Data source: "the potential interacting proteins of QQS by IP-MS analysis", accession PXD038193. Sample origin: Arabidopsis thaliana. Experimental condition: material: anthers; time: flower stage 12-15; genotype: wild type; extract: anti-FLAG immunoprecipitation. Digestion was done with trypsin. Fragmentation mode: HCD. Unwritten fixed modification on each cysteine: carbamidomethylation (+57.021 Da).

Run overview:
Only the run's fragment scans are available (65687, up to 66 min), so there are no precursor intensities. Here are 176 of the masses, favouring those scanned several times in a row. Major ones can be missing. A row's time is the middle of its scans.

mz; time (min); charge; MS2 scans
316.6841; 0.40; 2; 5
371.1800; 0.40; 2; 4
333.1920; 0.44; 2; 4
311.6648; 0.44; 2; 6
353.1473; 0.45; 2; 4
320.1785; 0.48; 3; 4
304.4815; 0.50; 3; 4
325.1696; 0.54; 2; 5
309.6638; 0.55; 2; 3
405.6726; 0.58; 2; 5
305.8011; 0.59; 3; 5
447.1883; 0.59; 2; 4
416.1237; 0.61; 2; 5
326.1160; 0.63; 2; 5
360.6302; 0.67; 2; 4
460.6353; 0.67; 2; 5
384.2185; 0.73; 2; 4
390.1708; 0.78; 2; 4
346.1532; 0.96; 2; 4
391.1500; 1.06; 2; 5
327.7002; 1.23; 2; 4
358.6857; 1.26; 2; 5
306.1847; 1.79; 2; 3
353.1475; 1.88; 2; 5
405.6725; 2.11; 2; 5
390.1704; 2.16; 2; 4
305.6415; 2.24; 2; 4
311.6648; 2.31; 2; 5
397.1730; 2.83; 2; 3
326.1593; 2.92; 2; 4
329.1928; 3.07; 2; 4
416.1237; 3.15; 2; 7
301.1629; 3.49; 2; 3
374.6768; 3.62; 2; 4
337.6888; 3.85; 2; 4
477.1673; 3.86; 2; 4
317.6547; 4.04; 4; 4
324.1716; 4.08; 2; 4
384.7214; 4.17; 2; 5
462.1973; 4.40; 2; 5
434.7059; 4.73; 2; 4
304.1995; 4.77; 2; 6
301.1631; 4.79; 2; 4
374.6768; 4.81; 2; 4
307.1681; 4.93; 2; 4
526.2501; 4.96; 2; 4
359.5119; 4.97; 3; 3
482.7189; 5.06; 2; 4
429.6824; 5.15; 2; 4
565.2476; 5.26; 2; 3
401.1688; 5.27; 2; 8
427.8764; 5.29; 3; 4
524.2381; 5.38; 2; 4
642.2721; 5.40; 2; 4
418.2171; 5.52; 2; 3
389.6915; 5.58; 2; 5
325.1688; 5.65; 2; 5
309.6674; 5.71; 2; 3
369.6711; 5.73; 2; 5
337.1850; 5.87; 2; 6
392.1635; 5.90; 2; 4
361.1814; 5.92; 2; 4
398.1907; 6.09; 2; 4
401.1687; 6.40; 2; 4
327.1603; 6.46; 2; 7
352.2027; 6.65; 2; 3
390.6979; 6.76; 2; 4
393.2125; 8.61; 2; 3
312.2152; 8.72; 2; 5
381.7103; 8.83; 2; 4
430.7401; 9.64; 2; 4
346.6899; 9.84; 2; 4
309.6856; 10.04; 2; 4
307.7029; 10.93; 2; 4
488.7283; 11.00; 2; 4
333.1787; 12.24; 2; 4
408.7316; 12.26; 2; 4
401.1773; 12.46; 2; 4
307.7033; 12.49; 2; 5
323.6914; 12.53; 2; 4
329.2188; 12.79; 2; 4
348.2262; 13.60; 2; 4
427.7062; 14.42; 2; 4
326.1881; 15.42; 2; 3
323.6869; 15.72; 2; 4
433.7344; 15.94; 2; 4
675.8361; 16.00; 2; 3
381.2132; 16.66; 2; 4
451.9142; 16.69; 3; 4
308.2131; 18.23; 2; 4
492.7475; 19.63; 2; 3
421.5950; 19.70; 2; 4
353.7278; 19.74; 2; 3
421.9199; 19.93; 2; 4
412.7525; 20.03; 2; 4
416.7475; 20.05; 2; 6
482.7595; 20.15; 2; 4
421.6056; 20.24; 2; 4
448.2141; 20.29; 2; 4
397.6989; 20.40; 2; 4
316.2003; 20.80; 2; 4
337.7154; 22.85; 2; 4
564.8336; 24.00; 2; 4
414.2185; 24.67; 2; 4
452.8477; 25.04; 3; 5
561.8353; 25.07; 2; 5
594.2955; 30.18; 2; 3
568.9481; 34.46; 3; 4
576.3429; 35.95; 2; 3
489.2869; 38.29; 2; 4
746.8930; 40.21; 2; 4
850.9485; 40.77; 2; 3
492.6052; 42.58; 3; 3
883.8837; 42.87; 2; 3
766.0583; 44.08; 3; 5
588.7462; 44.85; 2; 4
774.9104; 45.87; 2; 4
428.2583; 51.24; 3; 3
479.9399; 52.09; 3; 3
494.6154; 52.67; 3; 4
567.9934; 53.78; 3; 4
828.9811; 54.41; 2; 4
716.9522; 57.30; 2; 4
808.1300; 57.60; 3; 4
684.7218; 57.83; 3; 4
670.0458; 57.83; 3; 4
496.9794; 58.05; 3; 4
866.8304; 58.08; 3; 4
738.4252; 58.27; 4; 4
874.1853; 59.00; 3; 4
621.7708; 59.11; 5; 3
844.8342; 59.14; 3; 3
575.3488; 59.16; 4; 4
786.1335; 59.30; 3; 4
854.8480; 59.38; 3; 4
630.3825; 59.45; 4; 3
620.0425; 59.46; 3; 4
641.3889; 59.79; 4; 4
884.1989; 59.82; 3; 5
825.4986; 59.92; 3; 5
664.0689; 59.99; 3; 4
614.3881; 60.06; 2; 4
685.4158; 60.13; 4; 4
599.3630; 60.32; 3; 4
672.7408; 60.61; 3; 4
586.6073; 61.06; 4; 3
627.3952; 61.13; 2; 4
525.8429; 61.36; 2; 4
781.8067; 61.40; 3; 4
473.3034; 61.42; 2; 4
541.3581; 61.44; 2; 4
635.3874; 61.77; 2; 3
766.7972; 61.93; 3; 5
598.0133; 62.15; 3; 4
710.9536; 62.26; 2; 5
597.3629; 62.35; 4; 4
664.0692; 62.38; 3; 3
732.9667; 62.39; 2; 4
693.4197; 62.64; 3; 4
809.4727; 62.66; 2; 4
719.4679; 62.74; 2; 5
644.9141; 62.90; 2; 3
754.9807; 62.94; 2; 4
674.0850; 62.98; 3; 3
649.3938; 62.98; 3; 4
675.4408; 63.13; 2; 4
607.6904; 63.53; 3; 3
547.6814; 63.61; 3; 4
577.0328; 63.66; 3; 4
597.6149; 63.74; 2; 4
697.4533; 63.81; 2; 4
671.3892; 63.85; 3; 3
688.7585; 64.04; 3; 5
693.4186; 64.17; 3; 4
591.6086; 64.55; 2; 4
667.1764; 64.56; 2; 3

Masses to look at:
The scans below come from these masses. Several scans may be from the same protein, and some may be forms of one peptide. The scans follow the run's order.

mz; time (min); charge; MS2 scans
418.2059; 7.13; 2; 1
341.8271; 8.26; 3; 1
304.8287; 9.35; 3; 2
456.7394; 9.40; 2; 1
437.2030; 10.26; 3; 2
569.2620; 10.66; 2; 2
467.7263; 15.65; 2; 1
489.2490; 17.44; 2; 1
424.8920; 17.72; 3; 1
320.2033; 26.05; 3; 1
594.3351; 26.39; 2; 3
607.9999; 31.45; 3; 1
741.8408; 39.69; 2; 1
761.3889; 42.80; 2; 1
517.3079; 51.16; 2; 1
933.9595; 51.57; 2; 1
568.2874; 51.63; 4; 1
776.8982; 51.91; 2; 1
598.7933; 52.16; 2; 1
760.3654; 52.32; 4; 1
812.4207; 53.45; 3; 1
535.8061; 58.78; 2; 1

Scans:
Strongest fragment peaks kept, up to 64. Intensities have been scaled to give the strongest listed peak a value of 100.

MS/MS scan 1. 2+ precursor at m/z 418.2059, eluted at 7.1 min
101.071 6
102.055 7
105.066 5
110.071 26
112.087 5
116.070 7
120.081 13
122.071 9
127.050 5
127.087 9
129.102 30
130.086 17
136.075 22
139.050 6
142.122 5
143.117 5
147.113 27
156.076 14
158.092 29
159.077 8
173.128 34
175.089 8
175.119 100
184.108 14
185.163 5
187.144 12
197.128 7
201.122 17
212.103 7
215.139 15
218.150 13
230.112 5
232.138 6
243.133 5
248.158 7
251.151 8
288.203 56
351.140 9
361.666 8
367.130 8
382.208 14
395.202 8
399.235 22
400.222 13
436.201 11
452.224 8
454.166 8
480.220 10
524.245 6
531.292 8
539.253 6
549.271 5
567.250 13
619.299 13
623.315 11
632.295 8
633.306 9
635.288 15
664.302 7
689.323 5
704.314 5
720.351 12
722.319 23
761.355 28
Identified fragments: 156.08 y1, 635.29 y6, 722.32 y7, 361.67 y7^2, 201.12 b2, 567.25 b6, 251.15 y2-H2O, 704.31 y7-H2O, 173.13 a2, 539.25 a6, 110.07 immonium H
Best match: LSGGDHIH, probability 0.60 / something unlisted, probability 0.40

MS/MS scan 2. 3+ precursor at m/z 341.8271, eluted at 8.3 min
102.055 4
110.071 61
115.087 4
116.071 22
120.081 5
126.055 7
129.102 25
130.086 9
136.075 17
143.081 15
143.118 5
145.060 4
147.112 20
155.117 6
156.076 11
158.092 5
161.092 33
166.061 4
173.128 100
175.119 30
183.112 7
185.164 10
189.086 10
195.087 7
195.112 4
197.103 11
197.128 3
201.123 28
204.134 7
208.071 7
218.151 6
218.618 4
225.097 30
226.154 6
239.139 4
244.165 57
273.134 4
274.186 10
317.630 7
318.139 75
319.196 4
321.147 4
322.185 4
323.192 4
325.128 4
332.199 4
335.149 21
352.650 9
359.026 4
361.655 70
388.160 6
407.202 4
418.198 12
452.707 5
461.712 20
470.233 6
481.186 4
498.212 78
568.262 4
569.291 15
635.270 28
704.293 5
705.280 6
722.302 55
Identified fragments: 175.12 y1, 335.15 y2, 498.21 y3, 635.27 y4, 318.14 y4^2, 722.30 y5, 361.66 y5^2, 418.20 y6^2, 461.71 y7^2, 189.09 b2, 158.09 y1-NH3, 481.19 y3-NH3, 704.29 y5-H2O, 705.28 y5-NH3, 352.65 y5-H2O^2, 452.71 y7-H2O^2, 161.09 a2, 173.13 internal-SL-CO, 183.11 internal-SL-H2O, 197.10 internal-SH-CO, 201.12 internal-SL, 225.10 internal-SH, 388.16 internal-SHY, 110.07 immonium H, 136.08 immonium Y
Best match: TSLSHYCR, probability 0.99

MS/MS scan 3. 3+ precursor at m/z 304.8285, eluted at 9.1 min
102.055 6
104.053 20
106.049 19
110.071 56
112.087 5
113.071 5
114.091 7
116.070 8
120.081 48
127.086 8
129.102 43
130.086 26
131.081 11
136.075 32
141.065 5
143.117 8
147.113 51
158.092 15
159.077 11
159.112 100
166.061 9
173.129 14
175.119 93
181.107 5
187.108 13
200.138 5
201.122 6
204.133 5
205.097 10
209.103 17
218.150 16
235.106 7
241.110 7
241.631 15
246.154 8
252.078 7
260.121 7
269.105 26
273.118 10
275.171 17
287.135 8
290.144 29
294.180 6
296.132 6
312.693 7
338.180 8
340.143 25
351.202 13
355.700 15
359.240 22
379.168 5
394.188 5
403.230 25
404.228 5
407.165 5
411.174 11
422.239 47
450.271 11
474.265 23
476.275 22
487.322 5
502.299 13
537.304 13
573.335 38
Identified fragments: 175.12 y1, 290.14 y2, 403.23 y3, 502.30 y4, 573.34 y5, 355.70 y6^2, 340.14 b3, 158.09 y1-NH3, 273.12 y2-NH3, 104.05 immonium M, 110.07 immonium H, 112.09 immonium R-NH3
Best match: AMHAVIDR, probability 0.99

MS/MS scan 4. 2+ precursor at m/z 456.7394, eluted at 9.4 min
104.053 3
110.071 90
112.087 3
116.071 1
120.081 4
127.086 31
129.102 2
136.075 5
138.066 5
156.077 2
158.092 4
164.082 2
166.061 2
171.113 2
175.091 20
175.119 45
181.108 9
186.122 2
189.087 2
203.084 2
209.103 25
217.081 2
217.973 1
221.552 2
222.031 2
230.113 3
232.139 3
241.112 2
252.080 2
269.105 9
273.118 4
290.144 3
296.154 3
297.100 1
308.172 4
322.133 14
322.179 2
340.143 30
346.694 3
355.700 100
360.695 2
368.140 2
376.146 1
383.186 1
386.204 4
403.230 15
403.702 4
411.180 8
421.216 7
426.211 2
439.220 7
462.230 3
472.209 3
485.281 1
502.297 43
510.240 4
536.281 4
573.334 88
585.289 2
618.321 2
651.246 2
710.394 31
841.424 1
Same neutral mass as scan 3, in a different charge state and at about the same time. Recurring here: that scan's b3, y1, y2, y3, y4, y5 and y6^2.
Identified fragments: 175.12 y1, 290.14 y2, 403.23 y3, 502.30 y4, 573.33 y5, 710.39 y6, 355.70 y6^2, 421.22 y7^2, 203.08 b2, 340.14 b3, 411.18 b4, 158.09 y1-NH3, 273.12 y2-NH3, 386.20 y3-NH3, 346.69 y6-H2O^2, 322.13 b3-H2O, 175.09 a2, 383.19 a4, 171.11 internal-AV, 181.11 internal-HA-CO, 209.10 internal-HA, 241.11 internal-MH-CO, 269.11 internal-MH, 308.17 internal-HAV, 104.05 immonium M, 110.07 immonium H, 112.09 immonium R-NH3
Best match: AMHAVIDR, probability 0.99

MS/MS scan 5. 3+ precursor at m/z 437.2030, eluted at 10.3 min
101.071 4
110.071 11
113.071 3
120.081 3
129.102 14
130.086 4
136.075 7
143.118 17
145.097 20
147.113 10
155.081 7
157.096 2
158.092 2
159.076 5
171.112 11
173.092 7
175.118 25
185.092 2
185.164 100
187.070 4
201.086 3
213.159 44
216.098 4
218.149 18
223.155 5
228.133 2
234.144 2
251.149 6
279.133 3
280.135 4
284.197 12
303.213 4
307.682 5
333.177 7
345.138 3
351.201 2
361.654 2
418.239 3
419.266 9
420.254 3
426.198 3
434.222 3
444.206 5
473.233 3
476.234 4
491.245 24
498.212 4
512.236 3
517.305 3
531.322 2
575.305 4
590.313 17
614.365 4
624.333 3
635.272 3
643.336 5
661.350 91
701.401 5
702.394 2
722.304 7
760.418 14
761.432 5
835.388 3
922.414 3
Compared with scan 2, this peptide measures about 286.13 Da heavier. Shared peaks include scan 2's y1, y3, y4, y5 and y5^2.
Identified fragments: 175.12 y1, 498.21 y3, 635.27 y4, 722.30 y5, 361.65 y5^2, 835.39 y6, 922.41 y7, 512.24 y8^2, 173.09 b2, 158.09 y1-NH3, 155.08 b2-H2O, 145.10 a2, 110.07 immonium H, 136.08 immonium Y
Best match: TANTSLSHYCR, probability 0.99

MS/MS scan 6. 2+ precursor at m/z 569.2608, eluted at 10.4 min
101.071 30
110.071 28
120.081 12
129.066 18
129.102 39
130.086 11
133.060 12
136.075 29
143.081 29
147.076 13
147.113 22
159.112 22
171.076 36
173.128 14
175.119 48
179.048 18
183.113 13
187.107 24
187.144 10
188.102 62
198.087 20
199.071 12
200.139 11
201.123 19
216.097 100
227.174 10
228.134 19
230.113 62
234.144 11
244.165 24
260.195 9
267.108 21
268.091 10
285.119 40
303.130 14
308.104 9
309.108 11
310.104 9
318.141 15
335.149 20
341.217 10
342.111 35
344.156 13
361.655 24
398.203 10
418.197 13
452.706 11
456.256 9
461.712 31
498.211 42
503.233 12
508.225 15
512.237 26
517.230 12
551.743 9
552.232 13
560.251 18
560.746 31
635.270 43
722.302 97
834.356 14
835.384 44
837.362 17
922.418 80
Relative to scan 2, the neutral mass is about 114.05 Da heavier. Recurring here: that scan's y2, y3, y4, y4^2, y5, y5^2, y6^2 and y7^2. Moved by the same mass: scan 2's b2 to 303.13 (b3 here).
Identified fragments: 175.12 y1, 335.15 y2, 498.21 y3, 635.27 y4, 318.14 y4^2, 722.30 y5, 361.66 y5^2, 835.38 y6, 418.20 y6^2, 922.42 y7, 461.71 y7^2, 512.24 y8^2, 216.10 b2, 303.13 b3, 452.71 y7-H2O^2, 503.23 y8-H2O^2, 198.09 b2-H2O, 199.07 b2-NH3, 285.12 b3-H2O, 398.20 b4-H2O, 188.10 a2, 560.25 prec-H2O^2, 560.75 prec-NH3^2, 173.13 internal-SL-CO, 183.11 internal-SL-H2O, 201.12 internal-SL, 110.07 immonium H, 136.08 immonium Y
Best match: NTSLSHYCR, probability 0.99

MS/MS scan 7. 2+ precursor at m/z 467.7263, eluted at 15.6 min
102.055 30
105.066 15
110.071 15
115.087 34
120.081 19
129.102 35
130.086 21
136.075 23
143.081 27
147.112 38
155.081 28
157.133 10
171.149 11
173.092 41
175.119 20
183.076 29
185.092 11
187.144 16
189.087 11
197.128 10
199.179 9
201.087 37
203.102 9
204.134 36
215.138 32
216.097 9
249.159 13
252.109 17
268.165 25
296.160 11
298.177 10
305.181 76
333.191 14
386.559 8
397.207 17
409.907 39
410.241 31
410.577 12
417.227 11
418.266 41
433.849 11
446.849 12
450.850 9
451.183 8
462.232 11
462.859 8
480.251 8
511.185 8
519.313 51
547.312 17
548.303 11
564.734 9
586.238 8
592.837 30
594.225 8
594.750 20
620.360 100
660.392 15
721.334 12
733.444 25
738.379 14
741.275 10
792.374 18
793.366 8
Identified fragments: 147.11 y1, 333.19 y2, 721.33 y5, 792.37 y6, 143.08 b2, 129.10 y1-H2O, 130.09 y1-NH3, 115.09 a2, 102.06 immonium E
Best match: AAACEVWK, probability 0.50 / something unlisted, probability 0.50

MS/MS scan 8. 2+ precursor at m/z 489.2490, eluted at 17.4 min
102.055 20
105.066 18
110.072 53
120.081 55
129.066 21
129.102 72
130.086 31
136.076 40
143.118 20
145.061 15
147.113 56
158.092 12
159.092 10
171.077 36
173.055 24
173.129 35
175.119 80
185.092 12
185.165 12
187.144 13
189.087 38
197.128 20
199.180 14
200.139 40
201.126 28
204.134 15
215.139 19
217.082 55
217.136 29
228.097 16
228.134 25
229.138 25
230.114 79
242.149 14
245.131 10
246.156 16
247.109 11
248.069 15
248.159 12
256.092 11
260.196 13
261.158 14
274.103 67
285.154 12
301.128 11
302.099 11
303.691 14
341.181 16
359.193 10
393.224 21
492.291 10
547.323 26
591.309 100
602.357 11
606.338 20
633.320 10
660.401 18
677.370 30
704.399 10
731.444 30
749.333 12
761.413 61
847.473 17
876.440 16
Identified fragments: 175.12 y1, 591.31 y5, 704.40 y6, 761.41 y7, 876.44 y8, 217.08 b2, 274.10 b3, 158.09 y1-NH3, 256.09 b3-H2O, 189.09 a2, 359.19 internal-GLTS
Best match: TDGLTSLDR, probability 0.99

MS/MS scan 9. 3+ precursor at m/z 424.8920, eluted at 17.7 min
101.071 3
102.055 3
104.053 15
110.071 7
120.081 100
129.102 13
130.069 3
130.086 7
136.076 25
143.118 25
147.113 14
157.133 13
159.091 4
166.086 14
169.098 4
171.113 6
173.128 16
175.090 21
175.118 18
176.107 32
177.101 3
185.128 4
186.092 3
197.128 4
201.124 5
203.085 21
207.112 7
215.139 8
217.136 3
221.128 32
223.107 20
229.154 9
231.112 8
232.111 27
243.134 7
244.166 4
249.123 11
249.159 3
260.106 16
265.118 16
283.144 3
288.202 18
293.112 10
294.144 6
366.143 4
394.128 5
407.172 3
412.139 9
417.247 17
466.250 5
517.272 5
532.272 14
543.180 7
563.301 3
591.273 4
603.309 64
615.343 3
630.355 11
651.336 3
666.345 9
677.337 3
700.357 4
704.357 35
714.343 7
Identified fragments: 147.11 y1, 700.36 y6, 171.11 b2, 129.10 y1-H2O, 130.09 y1-NH3, 143.12 a2, 102.06 immonium E, 104.05 immonium M, 110.07 immonium H
Best match: AVGTMLSHEVTK, probability 0.90

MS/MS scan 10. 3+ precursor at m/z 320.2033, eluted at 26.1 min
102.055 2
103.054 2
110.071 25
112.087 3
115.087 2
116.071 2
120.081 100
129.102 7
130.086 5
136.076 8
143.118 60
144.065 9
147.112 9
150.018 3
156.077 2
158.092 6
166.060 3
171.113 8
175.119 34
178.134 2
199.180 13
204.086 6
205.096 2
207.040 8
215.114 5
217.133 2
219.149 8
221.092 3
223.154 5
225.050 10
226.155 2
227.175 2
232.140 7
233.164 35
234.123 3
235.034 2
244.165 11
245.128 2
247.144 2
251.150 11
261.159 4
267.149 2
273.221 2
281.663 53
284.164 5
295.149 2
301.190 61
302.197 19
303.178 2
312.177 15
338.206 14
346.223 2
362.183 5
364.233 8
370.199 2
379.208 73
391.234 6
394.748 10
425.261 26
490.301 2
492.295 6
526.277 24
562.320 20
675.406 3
Identified fragments: 175.12 y1, 312.18 y2, 425.26 y3, 562.32 y4, 281.66 y4^2, 675.41 y5, 338.21 y5^2, 394.75 y6^2, 171.11 b2, 158.09 y1-NH3, 295.15 y2-NH3, 143.12 a2, 364.23 internal-LLH, 110.07 immonium H, 112.09 immonium R-NH3
Best match: GLLLHIHR, probability 0.99

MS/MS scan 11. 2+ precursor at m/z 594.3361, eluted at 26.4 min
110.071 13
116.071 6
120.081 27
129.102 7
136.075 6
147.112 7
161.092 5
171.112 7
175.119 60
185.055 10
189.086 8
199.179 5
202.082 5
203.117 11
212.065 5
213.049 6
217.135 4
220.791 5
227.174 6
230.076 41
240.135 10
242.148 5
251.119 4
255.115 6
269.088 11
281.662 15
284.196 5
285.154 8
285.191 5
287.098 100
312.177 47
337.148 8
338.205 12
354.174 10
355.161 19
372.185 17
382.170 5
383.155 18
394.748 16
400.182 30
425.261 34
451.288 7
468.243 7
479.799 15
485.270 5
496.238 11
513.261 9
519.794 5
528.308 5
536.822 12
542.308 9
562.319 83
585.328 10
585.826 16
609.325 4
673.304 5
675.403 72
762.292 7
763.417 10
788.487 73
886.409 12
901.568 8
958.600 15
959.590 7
Relative to scan 10, the neutral mass is about 229.07 Da heavier. Shared peaks include that scan's y1, y2, y3, y4, y5, y5^2 and y6^2. Shifted by that mass: that scan's b2 to 400.18 (b4 here).
Identified fragments: 175.12 y1, 312.18 y2, 425.26 y3, 562.32 y4, 675.40 y5, 338.21 y5^2, 788.49 y6, 394.75 y6^2, 901.57 y7, 451.29 y7^2, 958.60 y8, 479.80 y8^2, 536.82 y9^2, 230.08 b2, 287.10 b3, 400.18 b4, 513.26 b5, 528.31 y9-NH3^2, 212.07 b2-H2O, 213.05 b2-NH3, 269.09 b3-H2O, 382.17 b4-H2O, 383.16 b4-NH3, 496.24 b5-NH3, 609.33 b6-NH3, 202.08 a2, 372.19 a4, 485.27 a5, 585.33 prec-H2O^2, 585.83 prec-NH3^2, 171.11 internal-GL, 199.18 internal-LL-CO, 227.17 internal-LL, 284.20 internal-GLL, 285.15 internal-NGL, 110.07 immonium H
Best match: DNGLLLHIHR, probability 0.99

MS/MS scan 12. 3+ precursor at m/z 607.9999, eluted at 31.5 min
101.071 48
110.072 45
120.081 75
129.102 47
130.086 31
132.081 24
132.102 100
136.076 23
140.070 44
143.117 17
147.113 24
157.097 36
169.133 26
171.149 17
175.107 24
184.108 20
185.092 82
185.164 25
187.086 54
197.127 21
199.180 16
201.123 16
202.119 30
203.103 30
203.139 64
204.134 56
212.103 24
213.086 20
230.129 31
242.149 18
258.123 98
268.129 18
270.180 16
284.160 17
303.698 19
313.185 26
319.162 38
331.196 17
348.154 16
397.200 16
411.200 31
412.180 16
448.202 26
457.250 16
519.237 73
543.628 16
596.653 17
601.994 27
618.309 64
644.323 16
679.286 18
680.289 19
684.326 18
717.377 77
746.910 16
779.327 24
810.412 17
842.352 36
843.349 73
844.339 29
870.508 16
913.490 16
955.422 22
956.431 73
Identified fragments: 132.10 y1, 203.14 y2, 331.20 y3, 870.51 y8, 313.19 y3-H2O, 212.10 b2-H2O, 213.09 b2-NH3, 684.33 b7-H2O, 411.20 b8-H2O^2, 101.07 a1, 202.12 a2, 601.99 prec-H2O^3, 110.07 immonium H
Best match: QTTSNLGHLNKPSIQAL, probability 0.70 / something unlisted, probability 0.30

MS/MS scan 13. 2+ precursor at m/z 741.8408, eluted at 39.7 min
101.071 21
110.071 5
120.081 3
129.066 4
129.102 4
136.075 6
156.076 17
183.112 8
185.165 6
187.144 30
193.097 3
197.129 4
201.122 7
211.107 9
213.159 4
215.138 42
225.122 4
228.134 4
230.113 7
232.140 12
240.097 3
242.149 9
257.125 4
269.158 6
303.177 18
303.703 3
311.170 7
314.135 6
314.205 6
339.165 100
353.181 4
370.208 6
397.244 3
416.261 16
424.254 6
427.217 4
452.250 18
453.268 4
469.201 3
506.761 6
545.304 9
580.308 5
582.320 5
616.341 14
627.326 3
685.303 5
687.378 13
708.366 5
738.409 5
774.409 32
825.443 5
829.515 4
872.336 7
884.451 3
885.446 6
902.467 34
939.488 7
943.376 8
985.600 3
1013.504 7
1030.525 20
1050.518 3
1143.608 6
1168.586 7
Identified fragments: 872.34 y7, 943.38 y8, 685.30 y12^2, 427.22 b4, 136.08 immonium Y
Best match: IPTDIAGYMEGCR, probability 0.80 / ITPDIAGYMEGCR, probability 0.10

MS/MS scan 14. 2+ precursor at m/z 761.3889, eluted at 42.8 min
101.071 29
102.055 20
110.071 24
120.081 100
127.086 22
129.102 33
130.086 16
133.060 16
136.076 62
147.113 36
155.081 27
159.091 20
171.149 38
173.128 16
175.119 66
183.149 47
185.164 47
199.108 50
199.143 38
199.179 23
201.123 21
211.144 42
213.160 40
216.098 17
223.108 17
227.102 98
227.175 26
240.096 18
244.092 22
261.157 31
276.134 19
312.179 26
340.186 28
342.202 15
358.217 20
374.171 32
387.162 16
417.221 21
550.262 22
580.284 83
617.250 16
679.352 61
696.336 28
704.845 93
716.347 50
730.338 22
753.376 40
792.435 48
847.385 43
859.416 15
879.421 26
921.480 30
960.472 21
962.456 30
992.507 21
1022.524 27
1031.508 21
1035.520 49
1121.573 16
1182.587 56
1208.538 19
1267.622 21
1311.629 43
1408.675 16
Identified fragments: 175.12 y1, 417.22 y3, 580.28 y4, 679.35 y5, 792.44 y6, 921.48 y7, 1035.52 y8, 1182.59 y9, 1311.63 y10, 1408.68 y11, 704.85 y11^2, 211.14 b2, 340.19 b3, 730.34 b6, 696.34 y11-NH3^2, 183.15 a2, 185.16 internal-LV-CO, 199.11 internal-PE-CO, 213.16 internal-LV, 216.10 internal-NE-CO, 227.10 internal-PE, 244.09 internal-NE, 342.20 internal-ELV, 374.17 internal-PEF, 101.07 immonium Q, 102.06 immonium E, 120.08 immonium F, 136.08 immonium Y
Best match: IPEFNELVYQNR, probability 0.99

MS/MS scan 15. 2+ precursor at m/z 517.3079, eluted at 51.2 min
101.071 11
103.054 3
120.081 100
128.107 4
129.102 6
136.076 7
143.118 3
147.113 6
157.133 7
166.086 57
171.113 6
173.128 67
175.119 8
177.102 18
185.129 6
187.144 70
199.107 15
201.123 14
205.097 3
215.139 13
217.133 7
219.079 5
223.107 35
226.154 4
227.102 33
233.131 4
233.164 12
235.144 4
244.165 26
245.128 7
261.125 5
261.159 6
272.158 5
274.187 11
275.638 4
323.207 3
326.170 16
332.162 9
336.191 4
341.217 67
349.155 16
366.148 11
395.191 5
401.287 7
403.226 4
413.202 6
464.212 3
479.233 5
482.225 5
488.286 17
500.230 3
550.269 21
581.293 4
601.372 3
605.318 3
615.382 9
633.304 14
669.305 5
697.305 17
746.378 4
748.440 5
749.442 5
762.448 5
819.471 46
Identified fragments: 175.12 y1, 401.29 y3, 615.38 y5, 762.45 y6, 819.47 y7, 215.14 b2, 272.16 b3, 187.14 a2, 244.17 a3, 120.08 immonium F
Best match: TLGFVDLLR, probability 0.60 / something unlisted, probability 0.40

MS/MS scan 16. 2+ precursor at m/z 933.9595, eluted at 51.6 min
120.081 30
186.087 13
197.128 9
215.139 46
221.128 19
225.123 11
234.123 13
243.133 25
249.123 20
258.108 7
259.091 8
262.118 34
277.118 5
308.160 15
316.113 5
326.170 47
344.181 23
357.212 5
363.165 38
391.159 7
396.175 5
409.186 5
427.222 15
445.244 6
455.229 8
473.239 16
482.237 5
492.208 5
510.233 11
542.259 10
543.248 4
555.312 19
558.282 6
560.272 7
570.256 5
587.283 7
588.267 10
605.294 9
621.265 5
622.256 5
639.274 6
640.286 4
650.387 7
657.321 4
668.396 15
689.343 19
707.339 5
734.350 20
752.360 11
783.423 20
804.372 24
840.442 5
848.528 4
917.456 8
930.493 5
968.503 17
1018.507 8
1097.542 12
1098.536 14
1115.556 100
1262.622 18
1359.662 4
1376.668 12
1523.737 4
Identified fragments: 689.34 y6, 804.37 y7, 917.46 y8, 1018.51 y9, 1115.56 y10, 558.28 y10^2, 1262.62 y11, 1376.67 y12, 1523.74 y13, 243.13 b2, 344.18 b3, 605.29 b5, 752.36 b6, 258.11 y2-H2O, 259.09 y2-NH3, 316.11 y3-NH3, 1097.54 y10-H2O, 1098.54 y10-NH3, 225.12 b2-H2O, 326.17 b3-H2O, 473.24 b4-H2O, 587.28 b5-H2O, 588.27 b5-NH3, 734.35 b6-H2O, 215.14 a2, 186.09 internal-GQ, 221.13 internal-TF-CO, 234.12 internal-FN-CO, 249.12 internal-TF, 262.12 internal-FN, 357.21 internal-IDK, 363.17 internal-TFN, 409.19 internal-FNF, 510.23 internal-TFNF, 555.31 internal-PTIDK, 668.40 internal-PTIDKL, 120.08 immonium F
Best match: EITFNFPTIDKLDGQE, probability 0.99

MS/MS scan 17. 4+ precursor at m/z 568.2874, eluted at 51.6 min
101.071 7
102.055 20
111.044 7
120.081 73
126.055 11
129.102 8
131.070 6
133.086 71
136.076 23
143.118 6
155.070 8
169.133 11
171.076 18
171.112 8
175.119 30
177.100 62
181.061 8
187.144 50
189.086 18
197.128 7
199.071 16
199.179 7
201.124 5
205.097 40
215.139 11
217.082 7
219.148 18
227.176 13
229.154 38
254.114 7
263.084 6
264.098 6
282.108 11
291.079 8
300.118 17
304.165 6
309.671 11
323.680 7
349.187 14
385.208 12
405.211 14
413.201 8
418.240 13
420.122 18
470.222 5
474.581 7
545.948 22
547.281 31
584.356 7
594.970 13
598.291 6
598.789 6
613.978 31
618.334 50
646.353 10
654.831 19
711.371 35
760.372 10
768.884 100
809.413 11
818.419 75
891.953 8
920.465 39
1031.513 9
Identified fragments: 175.12 y1, 418.24 y3, 547.28 y4, 646.35 y5, 323.68 y5^2, 809.41 y6, 405.21 y6^2, 598.29 y9^2, 654.83 y10^2, 711.37 y11^2, 474.58 y11^3, 768.88 y12^2, 818.42 y13^2, 545.95 y13^3, 891.95 y14^2, 594.97 y14^3, 920.47 y15^2, 613.98 y15^3, 217.08 b2, 760.37 y12-NH3^2, 199.07 b2-H2O, 300.12 b3-H2O, 413.20 b4-H2O, 470.22 b5-H2O, 102.06 a1, 189.09 a2, 143.12 internal-LG-CO, 171.11 internal-LG, 177.10 internal-GF-CO, 187.14 internal-TL-CO, 197.13 internal-TL-H2O, 199.18 internal-LL-CO, 205.10 internal-GF, 215.14 internal-TL, 227.18 internal-LL, 304.17 internal-GFV, 120.08 immonium F, 136.08 immonium Y, 598.79 y9^2 13C
Best match: ESTLGFVDLLRDDYVEKDR, probability 0.99

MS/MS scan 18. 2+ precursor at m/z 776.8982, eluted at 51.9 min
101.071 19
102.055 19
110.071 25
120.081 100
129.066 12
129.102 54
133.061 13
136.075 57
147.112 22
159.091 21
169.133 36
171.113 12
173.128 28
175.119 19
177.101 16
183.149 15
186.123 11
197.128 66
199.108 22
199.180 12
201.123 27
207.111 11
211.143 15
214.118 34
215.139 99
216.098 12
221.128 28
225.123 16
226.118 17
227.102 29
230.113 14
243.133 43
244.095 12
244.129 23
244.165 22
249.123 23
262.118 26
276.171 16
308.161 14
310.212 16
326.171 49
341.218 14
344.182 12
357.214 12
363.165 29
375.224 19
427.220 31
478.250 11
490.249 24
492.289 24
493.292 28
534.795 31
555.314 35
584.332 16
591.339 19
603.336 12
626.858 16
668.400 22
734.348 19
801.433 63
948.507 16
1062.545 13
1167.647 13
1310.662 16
Compared with scan 16, this peptide measures about 314.12 Da lighter. Shared peaks include that scan's b2 and b3. Moved by the same mass: that scan's y6 to 375.22 (y3 here), y7 to 490.25 (y4 here), y8 to 603.34 (y5 here), y10 to 801.43 (y7 here), y11 to 948.51 (y8 here).
Identified fragments: 375.22 y3, 490.25 y4, 603.34 y5, 801.43 y7, 948.51 y8, 1062.55 y9, 1310.66 y11, 243.13 b2, 344.18 b3, 357.21 y3-H2O, 225.12 b2-H2O, 326.17 b3-H2O, 734.35 b6-H2O, 102.06 a1, 215.14 a2, 363.17 internal-TFN, 427.22 internal-PTID, 555.31 internal-PTIDK, 668.40 internal-PTIDKL, 120.08 immonium F
Best match: EITFNFPTIDKLD, probability 0.99

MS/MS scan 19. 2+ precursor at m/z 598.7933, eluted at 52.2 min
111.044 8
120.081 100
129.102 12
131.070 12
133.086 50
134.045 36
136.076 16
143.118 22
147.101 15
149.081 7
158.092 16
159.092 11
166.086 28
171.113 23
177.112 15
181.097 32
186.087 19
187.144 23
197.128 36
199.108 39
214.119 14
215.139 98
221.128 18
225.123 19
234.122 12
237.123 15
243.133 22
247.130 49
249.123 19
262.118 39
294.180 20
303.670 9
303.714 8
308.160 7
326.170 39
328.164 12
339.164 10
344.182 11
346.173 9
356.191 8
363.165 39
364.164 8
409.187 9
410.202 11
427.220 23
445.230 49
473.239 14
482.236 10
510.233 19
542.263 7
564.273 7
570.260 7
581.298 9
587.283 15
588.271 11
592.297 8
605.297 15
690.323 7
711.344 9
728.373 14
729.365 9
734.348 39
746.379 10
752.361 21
Against scan 18, the neutral mass is about 356.21 Da lighter. The peaks in common include scan 18's b2 and b3. Shifted by that mass: scan 18's y4 to 134.05 (y1 here), y5 to 247.13 (y2 here), y7 to 445.23 (y4 here), y8 to 592.30 (y5 here).
Identified fragments: 134.05 y1, 247.13 y2, 445.23 y4, 592.30 y5, 243.13 b2, 344.18 b3, 605.30 b5, 752.36 b6, 427.22 y4-H2O, 225.12 b2-H2O, 326.17 b3-H2O, 473.24 b4-H2O, 587.28 b5-H2O, 588.27 b5-NH3, 734.35 b6-H2O, 215.14 a2, 171.11 internal-PT-CO, 181.10 internal-PT-H2O, 199.11 internal-PT, 221.13 internal-TF-CO, 234.12 internal-FN-CO, 249.12 internal-TF, 262.12 internal-FN, 328.16 internal-FPT-H2O, 346.17 internal-FPT, 363.17 internal-TFN, 409.19 internal-FNF, 510.23 internal-TFNF, 120.08 immonium F
Best match: EITFNFPTID, probability 0.99

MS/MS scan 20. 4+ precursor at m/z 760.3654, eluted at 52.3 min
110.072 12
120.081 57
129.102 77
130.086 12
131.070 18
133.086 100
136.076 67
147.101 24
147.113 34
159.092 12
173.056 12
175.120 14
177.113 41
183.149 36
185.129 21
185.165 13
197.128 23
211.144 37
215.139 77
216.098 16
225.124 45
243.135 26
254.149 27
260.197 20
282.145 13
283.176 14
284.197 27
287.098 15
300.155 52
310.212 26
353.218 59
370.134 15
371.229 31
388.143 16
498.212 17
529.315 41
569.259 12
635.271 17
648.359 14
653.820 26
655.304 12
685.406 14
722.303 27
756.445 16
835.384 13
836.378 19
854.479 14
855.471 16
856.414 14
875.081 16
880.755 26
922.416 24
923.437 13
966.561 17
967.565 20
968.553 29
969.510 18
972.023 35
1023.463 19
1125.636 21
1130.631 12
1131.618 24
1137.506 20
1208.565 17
Relative to scan 5, this peptide measures about 1728.85 Da heavier. Shared peaks include that scan's y1, y3, y4, y5, y6 and y7.
Identified fragments: 175.12 y1, 498.21 y3, 635.27 y4, 722.30 y5, 835.38 y6, 922.42 y7, 1023.46 y8, 1137.51 y9, 569.26 y9^2, 1208.57 y10, 655.30 y11^2, 836.38 y15^2, 880.76 y23^3, 243.14 b2, 300.16 b3, 225.12 b2-H2O, 282.15 b3-H2O, 856.41 b16-H2O^2, 215.14 a2, 216.10 internal-TGG, 254.15 internal-GVP, 310.21 internal-VPI, 110.07 immonium H, 120.08 immonium F, 136.08 immonium Y
Best match: ELGVPIVMHDYLTGGFTANTSLSHYCR, probability 0.99

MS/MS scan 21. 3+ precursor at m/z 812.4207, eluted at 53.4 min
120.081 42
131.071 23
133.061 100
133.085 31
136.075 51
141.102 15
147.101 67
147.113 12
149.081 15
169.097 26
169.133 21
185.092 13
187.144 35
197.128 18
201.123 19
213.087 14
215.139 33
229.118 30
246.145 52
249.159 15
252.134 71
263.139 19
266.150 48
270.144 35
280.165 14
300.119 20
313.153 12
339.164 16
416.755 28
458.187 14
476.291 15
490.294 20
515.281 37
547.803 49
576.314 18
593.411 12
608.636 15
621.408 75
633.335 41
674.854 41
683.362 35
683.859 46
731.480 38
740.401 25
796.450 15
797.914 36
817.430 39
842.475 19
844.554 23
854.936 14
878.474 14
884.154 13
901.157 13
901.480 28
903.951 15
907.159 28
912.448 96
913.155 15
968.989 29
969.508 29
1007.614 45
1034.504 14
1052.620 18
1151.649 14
Identified fragments: 147.11 y1, 187.14 y3^2, 844.55 y8, 1007.61 y9, 458.19 b5, 136.08 immonium Y
Best match: ASPDSPTLDTSEQVYISSLALLK, probability 0.75 / something unlisted, probability 0.25

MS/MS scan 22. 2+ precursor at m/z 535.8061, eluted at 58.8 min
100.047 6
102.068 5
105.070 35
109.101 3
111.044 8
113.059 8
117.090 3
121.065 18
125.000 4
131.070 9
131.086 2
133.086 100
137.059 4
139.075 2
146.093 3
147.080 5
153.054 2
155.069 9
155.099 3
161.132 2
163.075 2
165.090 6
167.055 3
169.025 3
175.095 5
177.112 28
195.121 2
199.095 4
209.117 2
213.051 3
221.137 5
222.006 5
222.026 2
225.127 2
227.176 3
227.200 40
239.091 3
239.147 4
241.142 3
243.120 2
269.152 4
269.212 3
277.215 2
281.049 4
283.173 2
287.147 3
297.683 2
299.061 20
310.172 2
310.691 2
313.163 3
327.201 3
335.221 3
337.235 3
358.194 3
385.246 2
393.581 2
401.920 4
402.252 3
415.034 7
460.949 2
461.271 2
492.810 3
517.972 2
Identified fragments: no ion series assigned
Best match: unidentified

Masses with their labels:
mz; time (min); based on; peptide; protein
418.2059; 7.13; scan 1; LSGGDHIH (uncertain); rbcL, if the peptide is right
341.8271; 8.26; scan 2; TSLSHYCR; rbcL
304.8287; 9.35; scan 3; AMHAVIDR; rbcL
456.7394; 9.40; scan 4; AMHAVIDR; rbcL
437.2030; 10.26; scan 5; TANTSLSHYCR; rbcL
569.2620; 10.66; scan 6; NTSLSHYCR; rbcL
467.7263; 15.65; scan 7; AAACEVWK (uncertain); rbcL, if the peptide is right
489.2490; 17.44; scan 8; TDGLTSLDR; rbcL
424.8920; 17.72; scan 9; AVGTMLSHEVTK; GLT1
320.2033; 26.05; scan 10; GLLLHIHR; rbcL
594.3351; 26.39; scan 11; DNGLLLHIHR; rbcL
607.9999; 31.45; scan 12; QTTSNLGHLNKPSIQAL (uncertain); RPN11, if the peptide is right
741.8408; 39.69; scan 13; IPTDIAGYMEGCR (uncertain); Palmitoyl-protein thioesterase 1 (Q93Y57), if the peptide is right
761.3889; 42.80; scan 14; IPEFNELVYQNR; GLT1
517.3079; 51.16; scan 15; TLGFVDLLR (uncertain); rbcL, if the peptide is right
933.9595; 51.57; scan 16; EITFNFPTIDKLDGQE; rbcL
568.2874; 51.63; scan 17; ESTLGFVDLLRDDYVEKDR; rbcL
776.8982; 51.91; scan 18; EITFNFPTIDKLD; rbcL
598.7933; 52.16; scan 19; EITFNFPTID; rbcL
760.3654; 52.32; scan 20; ELGVPIVMHDYLTGGFTANTSLSHYCR; rbcL
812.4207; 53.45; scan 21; ASPDSPTLDTSEQVYISSLALLK (uncertain); RPN11, if the peptide is right
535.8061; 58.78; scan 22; unknown; -

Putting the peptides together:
- Scans 2, 3, 4, 5, 6, 8, 10, 11, 16, 17, 18, 19 and 20: 12 peptides of Ribulose bisphosphate carboxylase large chain (rbcL, O03042). These scans cover residues 71-79, 259-303, 340-358 and 464-479 of its 479 residues. Scans 1, 7 and 15 may belong here too.
- Scans 9 and 14: 2 peptides of Glutamate synthase 1 [NADH], chloroplastic (GLT1, Q9LV03). These scans cover residues 1408-1419 and 1766-1777 of its 2208 residues.